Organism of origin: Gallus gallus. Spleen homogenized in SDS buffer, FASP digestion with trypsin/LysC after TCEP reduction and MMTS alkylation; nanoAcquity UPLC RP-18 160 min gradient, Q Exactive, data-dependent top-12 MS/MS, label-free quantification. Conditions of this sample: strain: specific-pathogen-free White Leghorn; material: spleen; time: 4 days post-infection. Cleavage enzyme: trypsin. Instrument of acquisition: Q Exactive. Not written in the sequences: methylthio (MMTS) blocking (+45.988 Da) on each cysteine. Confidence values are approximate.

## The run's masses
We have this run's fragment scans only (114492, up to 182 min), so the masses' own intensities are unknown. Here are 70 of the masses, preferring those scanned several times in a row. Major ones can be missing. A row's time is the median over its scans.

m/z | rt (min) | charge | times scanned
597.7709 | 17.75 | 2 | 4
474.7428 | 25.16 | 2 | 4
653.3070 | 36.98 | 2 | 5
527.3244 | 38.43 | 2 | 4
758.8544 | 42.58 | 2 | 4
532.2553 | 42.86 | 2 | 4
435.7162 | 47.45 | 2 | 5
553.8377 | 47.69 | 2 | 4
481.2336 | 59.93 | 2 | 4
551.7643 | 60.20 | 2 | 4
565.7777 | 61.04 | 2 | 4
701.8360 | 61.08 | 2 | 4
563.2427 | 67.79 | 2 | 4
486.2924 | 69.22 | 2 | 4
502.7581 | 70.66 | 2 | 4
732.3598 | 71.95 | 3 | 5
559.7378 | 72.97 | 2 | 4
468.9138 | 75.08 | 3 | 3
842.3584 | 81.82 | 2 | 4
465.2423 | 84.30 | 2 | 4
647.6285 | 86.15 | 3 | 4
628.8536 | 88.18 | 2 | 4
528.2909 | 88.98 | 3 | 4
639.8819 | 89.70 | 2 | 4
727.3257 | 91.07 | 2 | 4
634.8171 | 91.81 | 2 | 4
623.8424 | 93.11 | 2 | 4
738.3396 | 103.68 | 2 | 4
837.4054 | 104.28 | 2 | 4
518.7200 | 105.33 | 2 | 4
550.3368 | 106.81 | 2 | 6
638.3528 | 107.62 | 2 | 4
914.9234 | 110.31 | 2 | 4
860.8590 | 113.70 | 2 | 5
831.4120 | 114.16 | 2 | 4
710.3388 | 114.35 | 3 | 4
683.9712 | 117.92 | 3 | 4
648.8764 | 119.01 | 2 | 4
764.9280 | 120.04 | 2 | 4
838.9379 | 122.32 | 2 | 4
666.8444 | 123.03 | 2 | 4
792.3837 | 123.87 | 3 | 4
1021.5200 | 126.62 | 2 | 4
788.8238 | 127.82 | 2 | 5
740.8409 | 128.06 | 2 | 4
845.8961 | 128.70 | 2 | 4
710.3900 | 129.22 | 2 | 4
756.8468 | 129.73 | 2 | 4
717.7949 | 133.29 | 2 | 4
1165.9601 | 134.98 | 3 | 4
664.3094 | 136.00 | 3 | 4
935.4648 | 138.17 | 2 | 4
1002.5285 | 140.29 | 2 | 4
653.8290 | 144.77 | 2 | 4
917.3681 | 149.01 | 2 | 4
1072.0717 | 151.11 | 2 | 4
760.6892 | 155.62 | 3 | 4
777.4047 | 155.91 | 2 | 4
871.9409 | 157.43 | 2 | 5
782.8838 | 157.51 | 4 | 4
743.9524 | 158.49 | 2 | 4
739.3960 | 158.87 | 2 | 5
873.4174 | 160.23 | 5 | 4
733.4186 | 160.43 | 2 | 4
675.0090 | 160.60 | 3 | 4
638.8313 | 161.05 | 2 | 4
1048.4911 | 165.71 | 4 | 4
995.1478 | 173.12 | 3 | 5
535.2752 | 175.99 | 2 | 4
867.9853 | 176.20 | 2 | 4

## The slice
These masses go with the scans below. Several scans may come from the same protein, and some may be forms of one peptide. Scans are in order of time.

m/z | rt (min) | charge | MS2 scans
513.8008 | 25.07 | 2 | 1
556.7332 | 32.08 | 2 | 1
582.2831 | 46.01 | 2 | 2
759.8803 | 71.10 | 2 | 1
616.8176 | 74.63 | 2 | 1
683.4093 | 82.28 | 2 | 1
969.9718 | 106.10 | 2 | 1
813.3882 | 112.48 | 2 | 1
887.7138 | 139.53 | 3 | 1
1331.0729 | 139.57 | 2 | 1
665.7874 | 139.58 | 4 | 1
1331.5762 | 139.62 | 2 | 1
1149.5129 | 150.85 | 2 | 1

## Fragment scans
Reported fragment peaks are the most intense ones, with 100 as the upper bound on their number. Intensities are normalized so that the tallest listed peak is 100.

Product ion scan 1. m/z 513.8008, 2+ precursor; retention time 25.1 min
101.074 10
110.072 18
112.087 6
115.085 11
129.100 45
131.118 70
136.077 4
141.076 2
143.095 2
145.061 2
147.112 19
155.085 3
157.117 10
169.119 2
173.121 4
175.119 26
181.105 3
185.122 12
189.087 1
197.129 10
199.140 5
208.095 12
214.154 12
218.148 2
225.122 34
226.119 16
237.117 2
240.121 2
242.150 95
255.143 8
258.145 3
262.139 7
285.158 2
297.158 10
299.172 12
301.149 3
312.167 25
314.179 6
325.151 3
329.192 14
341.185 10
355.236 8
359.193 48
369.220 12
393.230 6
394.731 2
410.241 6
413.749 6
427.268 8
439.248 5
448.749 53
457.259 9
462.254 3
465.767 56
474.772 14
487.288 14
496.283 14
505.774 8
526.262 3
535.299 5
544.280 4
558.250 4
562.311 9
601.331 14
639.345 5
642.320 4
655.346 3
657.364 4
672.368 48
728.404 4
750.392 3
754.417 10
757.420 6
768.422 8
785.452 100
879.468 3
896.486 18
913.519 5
Shortlist:
1. LQLANKPDK, probability 0.99
Fragment matches:
147.112	y1 +K
262.139	y2 +D
359.193	y3 +P
487.288	y4 +K
601.331	y5 +N
672.368	y6 +A
785.452	y7 +L
393.230	y7²⁺
913.519	y8 +Q
457.259	y8²⁺
242.150	b2 +LQ
355.236	b3 +L
341.185	y3-H2O
655.346	y6-NH3
768.422	y7-NH3
896.486	y8-NH3
448.749	y8-NH3²⁺
225.122	b2-NH3
214.154	a2
299.172	int(LAN)
427.268	int(LANK)

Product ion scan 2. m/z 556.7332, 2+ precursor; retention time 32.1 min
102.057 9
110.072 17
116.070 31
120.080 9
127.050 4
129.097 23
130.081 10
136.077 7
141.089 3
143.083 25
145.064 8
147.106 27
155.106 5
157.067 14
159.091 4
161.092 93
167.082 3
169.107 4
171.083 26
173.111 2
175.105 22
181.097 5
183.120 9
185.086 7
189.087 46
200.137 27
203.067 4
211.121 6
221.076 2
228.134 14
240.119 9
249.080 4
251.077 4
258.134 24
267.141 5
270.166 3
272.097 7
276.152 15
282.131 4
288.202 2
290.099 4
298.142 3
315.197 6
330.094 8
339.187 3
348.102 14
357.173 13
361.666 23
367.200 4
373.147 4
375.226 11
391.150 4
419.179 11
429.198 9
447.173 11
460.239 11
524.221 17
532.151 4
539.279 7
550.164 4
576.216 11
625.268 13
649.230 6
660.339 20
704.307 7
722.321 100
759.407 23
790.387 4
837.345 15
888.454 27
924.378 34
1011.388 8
Shortlist:
1. TSSDPTCVEK, probability 0.99
Fragment matches:
276.152	y2 +EK
375.226	y3 +V
524.221	y4 +C
625.268	y5 +T
722.321	y6 +P
361.666	y6²⁺
837.345	y7 +D
419.179	y7²⁺
924.378	y8 +S
189.087	b2 +TS
391.150	b4 +SD
704.307	y6-H2O
161.092	a2
290.099	int(SSD)
330.094	int(PTC-H2O)
348.102	int(PTC)
447.173	int(PTCV)
576.216	int(PTCVE)

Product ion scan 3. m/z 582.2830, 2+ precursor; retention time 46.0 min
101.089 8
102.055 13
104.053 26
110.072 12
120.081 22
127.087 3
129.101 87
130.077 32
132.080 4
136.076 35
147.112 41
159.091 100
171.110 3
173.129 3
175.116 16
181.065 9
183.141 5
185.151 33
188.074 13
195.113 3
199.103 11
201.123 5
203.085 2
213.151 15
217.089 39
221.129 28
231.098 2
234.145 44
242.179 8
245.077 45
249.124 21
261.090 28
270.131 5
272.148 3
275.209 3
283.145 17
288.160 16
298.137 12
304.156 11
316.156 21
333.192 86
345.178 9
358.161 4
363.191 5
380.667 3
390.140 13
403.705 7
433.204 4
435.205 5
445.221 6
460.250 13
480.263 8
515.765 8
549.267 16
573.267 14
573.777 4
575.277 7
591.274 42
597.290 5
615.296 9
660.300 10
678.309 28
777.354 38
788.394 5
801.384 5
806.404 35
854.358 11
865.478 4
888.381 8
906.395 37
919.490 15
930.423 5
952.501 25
Shortlist:
1. DEIKEWESK, probability 0.99
Fragment matches:
147.112	y1 +K
234.145	y2 +S
363.191	y3 +E
549.267	y4 +W
678.309	y5 +E
806.404	y6 +K
403.705	y6²⁺
919.490	y7 +I
460.250	y7²⁺
245.077	b2 +DE
358.161	b3 +I
615.296	b5 +KE
801.384	b6 +W
930.423	b7 +E
129.101	y1-H2O
345.178	y3-H2O
660.300	y5-H2O
788.394	y6-H2O
515.765	y8-H2O²⁺
597.290	b5-H2O
573.267	int(KEWE)
102.055	imm E
159.091	imm W

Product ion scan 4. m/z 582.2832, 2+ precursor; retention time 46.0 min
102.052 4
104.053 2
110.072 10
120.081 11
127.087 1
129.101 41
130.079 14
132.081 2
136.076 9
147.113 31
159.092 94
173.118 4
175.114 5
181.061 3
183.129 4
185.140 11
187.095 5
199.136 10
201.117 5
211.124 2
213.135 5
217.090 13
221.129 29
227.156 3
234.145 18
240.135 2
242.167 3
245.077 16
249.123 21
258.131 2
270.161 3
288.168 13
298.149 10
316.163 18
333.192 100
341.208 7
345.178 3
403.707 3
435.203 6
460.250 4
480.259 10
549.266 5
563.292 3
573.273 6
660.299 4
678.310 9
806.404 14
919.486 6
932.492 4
Same precursor as scan 3 and at about the same time. Shared peaks include scan 3's y1, y2, y4, y5, y6, y6²⁺, y7 and y7²⁺.
Shortlist:
1. DEIKEWESK, probability 0.99
Fragment matches:
147.113	y1 +K
234.145	y2 +S
549.266	y4 +WE
678.310	y5 +E
806.404	y6 +K
403.707	y6²⁺
919.486	y7 +I
460.250	y7²⁺
245.077	b2 +DE
129.101	y1-H2O
345.178	y3-H2O
660.299	y5-H2O
573.273	precursor-H2O²⁺
159.092	imm W

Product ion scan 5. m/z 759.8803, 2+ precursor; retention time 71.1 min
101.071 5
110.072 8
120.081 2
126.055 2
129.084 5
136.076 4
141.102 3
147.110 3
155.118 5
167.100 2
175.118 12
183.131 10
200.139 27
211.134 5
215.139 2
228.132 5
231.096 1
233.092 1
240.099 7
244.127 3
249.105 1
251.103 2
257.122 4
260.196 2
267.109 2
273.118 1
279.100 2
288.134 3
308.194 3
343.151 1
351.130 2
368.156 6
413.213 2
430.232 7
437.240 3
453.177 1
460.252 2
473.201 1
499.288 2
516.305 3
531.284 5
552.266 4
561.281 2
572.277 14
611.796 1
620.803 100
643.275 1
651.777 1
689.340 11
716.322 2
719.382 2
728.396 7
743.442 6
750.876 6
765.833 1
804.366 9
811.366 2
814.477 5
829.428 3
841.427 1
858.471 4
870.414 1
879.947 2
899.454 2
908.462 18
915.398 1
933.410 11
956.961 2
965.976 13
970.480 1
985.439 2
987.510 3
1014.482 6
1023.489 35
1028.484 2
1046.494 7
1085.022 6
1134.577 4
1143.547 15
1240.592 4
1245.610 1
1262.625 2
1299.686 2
Shortlist:
1. QQQFENLDQQLK, probability 0.90
Fragment matches:
147.110	y1 +K
260.196	y2 +L
516.305	y4 +QQ
858.471	y7 +NLD
987.510	y8 +E
1134.577	y9 +F
1262.625	y10 +Q
257.122	b2 +QQ
499.288	y4-NH3
841.427	y7-NH3
970.480	y8-NH3
1245.610	y10-NH3
240.099	b2-NH3
368.156	b3-NH3
643.275	b5-H2O
870.414	b7-H2O
985.439	b8-H2O
101.071	a1
750.876	precursor-H2O²⁺
120.081	imm F
Likely co-fragmented peptide: YDPPLEDGAMPSAR (2+), giving y1 175.118, b4 473.201, y5 561.281, y7 689.340, y8 804.366, y9 933.410, y10 1046.494, y11 1143.547, y12 1240.592

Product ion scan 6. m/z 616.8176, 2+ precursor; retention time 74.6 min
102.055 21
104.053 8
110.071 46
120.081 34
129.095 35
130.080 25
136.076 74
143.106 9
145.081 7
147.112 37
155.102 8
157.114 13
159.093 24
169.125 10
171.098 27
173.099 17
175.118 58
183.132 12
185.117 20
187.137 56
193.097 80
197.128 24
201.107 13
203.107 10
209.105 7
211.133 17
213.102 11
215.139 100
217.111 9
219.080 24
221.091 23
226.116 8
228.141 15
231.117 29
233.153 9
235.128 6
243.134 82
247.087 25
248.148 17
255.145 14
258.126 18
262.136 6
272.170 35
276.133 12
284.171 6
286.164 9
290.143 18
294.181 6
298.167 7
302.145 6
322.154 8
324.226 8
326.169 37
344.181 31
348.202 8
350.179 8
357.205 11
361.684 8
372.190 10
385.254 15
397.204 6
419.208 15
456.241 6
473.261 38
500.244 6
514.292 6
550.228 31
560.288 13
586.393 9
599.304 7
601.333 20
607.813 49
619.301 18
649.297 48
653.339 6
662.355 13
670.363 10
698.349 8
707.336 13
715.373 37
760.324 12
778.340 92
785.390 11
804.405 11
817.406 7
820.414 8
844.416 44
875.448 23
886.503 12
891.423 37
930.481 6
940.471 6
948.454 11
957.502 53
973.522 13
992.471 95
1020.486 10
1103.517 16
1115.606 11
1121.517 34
Shortlist:
1. QFLENSELPR, probability 0.99
Fragment matches:
175.118	y1 +R
272.170	y2 +P
385.254	y3 +L
514.292	y4 +E
601.333	y5 +S
715.373	y6 +N
844.416	y7 +E
957.502	y8 +L
276.133	b2 +QF
255.145	y2-NH3
698.349	y6-NH3
940.471	y8-NH3
258.126	b2-H2O
372.190	b3-NH3
500.244	b4-H2O
607.813	precursor-H2O²⁺
102.055	imm E
120.081	imm F

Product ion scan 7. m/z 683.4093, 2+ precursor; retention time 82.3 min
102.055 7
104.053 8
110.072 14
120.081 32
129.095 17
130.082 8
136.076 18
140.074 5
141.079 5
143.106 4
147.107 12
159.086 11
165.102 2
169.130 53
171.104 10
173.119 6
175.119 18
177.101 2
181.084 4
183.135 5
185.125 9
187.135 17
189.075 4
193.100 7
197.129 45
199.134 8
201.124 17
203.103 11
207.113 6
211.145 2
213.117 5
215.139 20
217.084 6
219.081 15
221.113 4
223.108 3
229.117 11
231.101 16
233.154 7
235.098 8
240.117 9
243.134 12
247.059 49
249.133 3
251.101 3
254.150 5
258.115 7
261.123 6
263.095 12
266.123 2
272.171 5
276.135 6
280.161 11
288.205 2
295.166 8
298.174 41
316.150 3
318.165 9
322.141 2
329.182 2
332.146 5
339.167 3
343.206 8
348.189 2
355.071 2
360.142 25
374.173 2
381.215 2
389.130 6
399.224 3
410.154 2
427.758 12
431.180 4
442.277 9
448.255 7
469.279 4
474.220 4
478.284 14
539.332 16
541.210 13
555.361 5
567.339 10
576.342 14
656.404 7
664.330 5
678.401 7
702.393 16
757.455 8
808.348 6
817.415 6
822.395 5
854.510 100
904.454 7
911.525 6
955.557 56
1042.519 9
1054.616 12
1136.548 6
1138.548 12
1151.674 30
Shortlist:
1. ITPVTPTTLVAPR, probability 0.99
Fragment matches:
175.119	y1 +R
272.171	y2 +P
343.206	y3 +A
442.277	y4 +V
555.361	y5 +L
656.404	y6 +T
757.455	y7 +T
854.510	y8 +P
427.758	y8²⁺
955.557	y9 +T
478.284	y9²⁺
1054.616	y10 +V
1151.674	y11 +P
576.342	y11²⁺
215.139	b2 +IT
469.279	y9-H2O²⁺
567.339	y11-H2O²⁺
197.129	b2-H2O
298.174	int(TPV)
399.224	int(TPVT)

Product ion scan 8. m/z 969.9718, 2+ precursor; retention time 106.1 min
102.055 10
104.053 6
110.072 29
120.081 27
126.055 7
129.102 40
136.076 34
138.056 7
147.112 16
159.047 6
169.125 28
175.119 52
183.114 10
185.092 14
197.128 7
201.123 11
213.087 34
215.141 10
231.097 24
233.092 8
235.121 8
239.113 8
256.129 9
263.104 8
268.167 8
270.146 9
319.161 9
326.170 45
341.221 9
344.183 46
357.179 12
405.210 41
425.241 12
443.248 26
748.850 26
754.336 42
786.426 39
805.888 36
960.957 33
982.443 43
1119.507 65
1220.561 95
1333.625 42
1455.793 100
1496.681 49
Shortlist:
1. ETLVYLTHLDYADTER, probability 0.99
Fragment matches:
175.119	y1 +R
405.210	y3 +TE
754.336	y6 +YAD
982.443	y8 +LD
1119.507	y9 +H
1220.561	y10 +T
1333.625	y11 +L
1496.681	y12 +Y
748.850	y12²⁺
231.097	b2 +ET
344.183	b3 +L
443.248	b4 +V
213.087	b2-H2O
326.170	b3-H2O
425.241	b4-H2O
102.055	a1
960.957	precursor-H2O²⁺
197.128	int(TL-H2O)
215.141	int(TL)
239.113	int(TH)
110.072	imm H
136.076	imm Y

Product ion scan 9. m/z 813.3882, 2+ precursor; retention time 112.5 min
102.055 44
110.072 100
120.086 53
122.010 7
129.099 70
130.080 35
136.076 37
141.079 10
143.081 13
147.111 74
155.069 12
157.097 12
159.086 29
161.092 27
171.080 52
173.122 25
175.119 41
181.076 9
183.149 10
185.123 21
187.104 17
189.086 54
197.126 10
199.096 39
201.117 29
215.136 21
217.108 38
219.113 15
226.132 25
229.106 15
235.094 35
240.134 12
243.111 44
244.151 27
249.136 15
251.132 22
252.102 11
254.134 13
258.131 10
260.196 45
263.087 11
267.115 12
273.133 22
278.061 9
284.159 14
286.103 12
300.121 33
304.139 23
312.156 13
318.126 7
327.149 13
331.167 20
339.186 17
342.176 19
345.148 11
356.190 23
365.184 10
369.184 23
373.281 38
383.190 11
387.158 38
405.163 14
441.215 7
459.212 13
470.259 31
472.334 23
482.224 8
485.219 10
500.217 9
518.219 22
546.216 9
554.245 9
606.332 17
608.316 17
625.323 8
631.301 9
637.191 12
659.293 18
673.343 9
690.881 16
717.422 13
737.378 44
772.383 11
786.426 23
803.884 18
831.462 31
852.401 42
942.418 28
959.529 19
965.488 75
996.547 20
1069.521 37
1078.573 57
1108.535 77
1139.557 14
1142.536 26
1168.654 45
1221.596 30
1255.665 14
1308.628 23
Shortlist:
1. TSESLCQNNMVILK, probability 0.99
Fragment matches:
147.111	y1 +K
260.196	y2 +L
373.281	y3 +I
717.422	y6 +NMV
831.462	y7 +N
959.529	y8 +Q
1108.535	y9 +C
1221.596	y10 +L
1308.628	y11 +S
189.086	b2 +TS
318.126	b3 +E
405.163	b4 +S
300.121	b3-H2O
387.158	b4-H2O
161.092	a2
102.055	imm E

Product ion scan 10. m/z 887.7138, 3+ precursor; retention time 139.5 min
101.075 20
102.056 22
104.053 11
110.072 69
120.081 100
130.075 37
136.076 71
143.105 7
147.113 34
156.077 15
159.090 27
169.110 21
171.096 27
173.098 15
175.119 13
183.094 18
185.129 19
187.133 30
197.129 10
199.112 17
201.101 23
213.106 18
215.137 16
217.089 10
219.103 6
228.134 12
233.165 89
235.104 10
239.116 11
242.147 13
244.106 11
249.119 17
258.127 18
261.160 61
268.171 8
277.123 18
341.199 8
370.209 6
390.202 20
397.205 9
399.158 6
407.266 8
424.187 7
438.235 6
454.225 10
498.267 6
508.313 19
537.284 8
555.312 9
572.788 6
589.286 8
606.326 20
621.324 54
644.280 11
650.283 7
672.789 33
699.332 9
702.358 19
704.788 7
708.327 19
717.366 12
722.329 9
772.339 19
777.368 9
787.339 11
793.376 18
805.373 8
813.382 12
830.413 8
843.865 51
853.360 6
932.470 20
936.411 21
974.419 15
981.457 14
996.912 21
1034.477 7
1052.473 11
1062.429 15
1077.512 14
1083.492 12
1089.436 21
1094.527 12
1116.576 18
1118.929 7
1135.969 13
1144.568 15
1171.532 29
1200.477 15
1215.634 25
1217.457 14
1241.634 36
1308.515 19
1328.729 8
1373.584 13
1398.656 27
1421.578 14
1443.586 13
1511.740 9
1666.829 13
Shortlist:
1. LFEFMHETHDGVQDMACDTFIK via the M+1 peak, probability 0.99
Fragment matches:
147.113	y1 +K
407.266	y3 +FI
508.313	y4 +T
772.339	y6 +CD
974.419	y8 +MA
1089.436	y9 +D
1373.584	y12 +GVQ
996.912	y17²⁺
1062.429	y18²⁺ +M
1135.969	y19²⁺ +F
1200.477	y20²⁺ +E
261.160	b2 +LF
390.202	b3 +E
805.373	b6 +FMH
644.280	b10²⁺
672.789	b11²⁺ +G
722.329	b12²⁺ +V
843.865	b14²⁺ +QD
650.283	y11-NH3²⁺
1118.929	b19-NH3²⁺
233.165	a2
424.187	int(FEF)
102.056	imm E
104.053	imm M
110.072	imm H
120.081	imm F

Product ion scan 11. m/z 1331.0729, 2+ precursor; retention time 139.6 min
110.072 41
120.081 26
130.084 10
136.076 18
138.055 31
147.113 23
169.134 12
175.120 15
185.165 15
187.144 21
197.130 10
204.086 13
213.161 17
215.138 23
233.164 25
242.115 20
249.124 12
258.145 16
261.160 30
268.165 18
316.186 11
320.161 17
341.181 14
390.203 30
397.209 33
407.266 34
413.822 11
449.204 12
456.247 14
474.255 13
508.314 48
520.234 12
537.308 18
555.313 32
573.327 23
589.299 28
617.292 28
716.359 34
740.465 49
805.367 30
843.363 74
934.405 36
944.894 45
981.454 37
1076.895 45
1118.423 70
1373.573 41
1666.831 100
Shortlist:
1. LFEFMHETHDGVQDMACDTFIK via the M+1 peak, probability 0.90
Fragment matches:
147.113	y1 +K
407.266	y3 +FI
508.314	y4 +T
843.363	y7 +ACD
1373.573	y12
261.160	b2 +LF
390.203	b3 +E
805.367	b6 +FMH
934.405	b7 +E
944.894	b16²⁺
1076.895	b18²⁺ +CD
130.084	y1-NH3
1118.423	b19-H2O²⁺
233.164	a2
249.124	int(TF)
110.072	imm H
120.081	imm F

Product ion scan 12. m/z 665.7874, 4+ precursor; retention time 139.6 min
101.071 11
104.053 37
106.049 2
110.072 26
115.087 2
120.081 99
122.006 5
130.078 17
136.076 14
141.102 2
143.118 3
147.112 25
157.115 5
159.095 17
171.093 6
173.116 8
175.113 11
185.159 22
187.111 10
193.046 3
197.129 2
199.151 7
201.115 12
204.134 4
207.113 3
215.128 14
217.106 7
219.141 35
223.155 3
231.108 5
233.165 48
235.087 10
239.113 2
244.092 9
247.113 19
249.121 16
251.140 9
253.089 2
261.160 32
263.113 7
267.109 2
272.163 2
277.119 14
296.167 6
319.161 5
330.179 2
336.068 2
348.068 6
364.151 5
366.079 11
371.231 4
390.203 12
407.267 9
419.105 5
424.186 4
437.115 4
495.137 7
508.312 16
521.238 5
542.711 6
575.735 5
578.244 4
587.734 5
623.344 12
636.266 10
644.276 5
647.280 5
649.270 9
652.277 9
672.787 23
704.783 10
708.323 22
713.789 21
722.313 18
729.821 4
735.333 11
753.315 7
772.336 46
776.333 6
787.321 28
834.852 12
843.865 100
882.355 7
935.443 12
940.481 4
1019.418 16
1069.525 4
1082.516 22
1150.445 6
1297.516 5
Shortlist:
1. LFEFMHETHDGVQDMACDTFIK, probability 0.99
Fragment matches:
147.112	y1 +K
407.267	y3 +FI
204.134	y3²⁺
508.312	y4 +T
623.344	y5 +D
772.336	y6 +C
261.160	b2 +LF
390.203	b3 +E
644.276	b10²⁺
672.787	b11²⁺ +G
722.313	b12²⁺ +V
843.865	b14²⁺ +QD
1019.418	b17²⁺ +MAC
834.852	b14-H2O²⁺
233.165	a2
239.113	int(TH)
244.092	int(QD)
267.109	int(HE)
277.119	int(FE)
336.068	int(ACD)
348.068	int(CDT-H2O)
364.151	int(DTF)
366.079	int(CDT)
424.186	int(FEF)
437.115	int(ACDT)
101.071	imm Q
104.053	imm M
110.072	imm H
120.081	imm F

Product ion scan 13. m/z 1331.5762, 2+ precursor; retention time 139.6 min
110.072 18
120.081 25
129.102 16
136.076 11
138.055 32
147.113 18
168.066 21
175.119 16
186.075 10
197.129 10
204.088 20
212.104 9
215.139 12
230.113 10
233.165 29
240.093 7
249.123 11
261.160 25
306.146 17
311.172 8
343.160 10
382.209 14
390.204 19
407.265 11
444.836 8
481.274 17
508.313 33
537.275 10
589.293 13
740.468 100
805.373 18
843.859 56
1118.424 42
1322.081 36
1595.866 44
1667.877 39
Shortlist:
1. LFEFMHETHDGVQDMACDTFIK via the M+2 peak, probability 0.90
Fragment matches:
147.113	y1 +K
407.265	y3 +FI
508.313	y4 +T
261.160	b2 +LF
390.204	b3 +E
537.275	b4 +F
805.373	b6 +MH
843.859	b14²⁺
129.102	y1-H2O
233.165	a2
249.123	int(TF)
343.160	int(VQD)
110.072	imm H
120.081	imm F

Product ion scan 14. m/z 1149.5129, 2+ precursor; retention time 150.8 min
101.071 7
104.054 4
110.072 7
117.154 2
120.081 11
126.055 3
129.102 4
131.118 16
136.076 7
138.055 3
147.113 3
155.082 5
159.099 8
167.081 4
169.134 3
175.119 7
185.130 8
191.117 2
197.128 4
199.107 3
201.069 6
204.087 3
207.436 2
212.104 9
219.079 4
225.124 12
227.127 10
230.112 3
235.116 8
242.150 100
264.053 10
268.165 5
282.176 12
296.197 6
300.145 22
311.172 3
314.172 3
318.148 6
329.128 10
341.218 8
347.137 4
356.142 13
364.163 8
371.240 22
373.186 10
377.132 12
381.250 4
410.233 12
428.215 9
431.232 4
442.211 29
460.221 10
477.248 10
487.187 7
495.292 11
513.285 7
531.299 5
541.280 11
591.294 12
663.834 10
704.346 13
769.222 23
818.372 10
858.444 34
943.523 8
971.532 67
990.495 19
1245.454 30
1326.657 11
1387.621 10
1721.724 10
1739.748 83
Shortlist:
1. LQMSVPGILNPHEIPEEMCD, probability 0.65
Fragment matches:
769.222	y6
1245.454	y10
1739.748	y15
242.150	b2 +LQ
373.186	b3 +M
460.221	b4 +S
1721.724	y15-H2O
225.124	b2-NH3
442.211	b4-H2O
541.280	b5-H2O
268.165	int(PGI)
318.148	int(MSV)
329.128	int(QMS-H2O)
341.218	int(ILN)
347.137	int(QMS)
356.142	int(PEE)
364.163	int(PHE)
381.250	int(PGIL)
477.248	int(PHEI)
487.187	int(PEEM)
495.292	int(PGILN)
101.071	imm Q
104.054	imm M
110.072	imm H

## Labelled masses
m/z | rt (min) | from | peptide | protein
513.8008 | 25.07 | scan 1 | LQLANKPDK | Sorting nexin-2 (Q5F406)
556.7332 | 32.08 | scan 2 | TSSDPTCVEK | XPO1
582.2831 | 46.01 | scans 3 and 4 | DEIKEWESK | Sorting nexin-2 (Q5F406)
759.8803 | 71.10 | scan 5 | QQQFENLDQQLK | Sorting nexin-2 (Q5F406)
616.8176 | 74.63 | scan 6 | QFLENSELPR | Sorting nexin-2 (Q5F406)
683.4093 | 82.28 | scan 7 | ITPVTPTTLVAPR | Sorting nexin-2 (Q5F406)
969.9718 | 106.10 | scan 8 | ETLVYLTHLDYADTER | XPO1
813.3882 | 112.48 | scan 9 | TSESLCQNNMVILK | XPO1
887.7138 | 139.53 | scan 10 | LFEFMHETHDGVQDMACDTFIK via the M+1 peak | XPO1
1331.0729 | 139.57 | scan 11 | LFEFMHETHDGVQDMACDTFIK via the M+1 peak | XPO1
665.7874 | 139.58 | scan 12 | LFEFMHETHDGVQDMACDTFIK | XPO1
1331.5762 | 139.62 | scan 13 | LFEFMHETHDGVQDMACDTFIK via the M+2 peak | XPO1
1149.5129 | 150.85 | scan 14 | LQMSVPGILNPHEIPEEMCD (uncertain) | XPO1, if the peptide is right

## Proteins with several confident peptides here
- Scans 1, 3, 4, 5, 6 and 7: 5 peptides of Sorting nexin-2 (RCJMB04_3o14, Q5F406). These scans cover residues 99-111, 259-268, 309-320, 433-441 and 447-455 of its 518 residues.
- Scans 2, 8, 9, 10, 11, 12 and 13: 4 peptides of Exportin-1 (XPO1, A0A1D5P8H7). These scans cover residues 113-122, 159-172, 459-474 and 569-590 of its 1071 residues. Scan 14 may belong here too.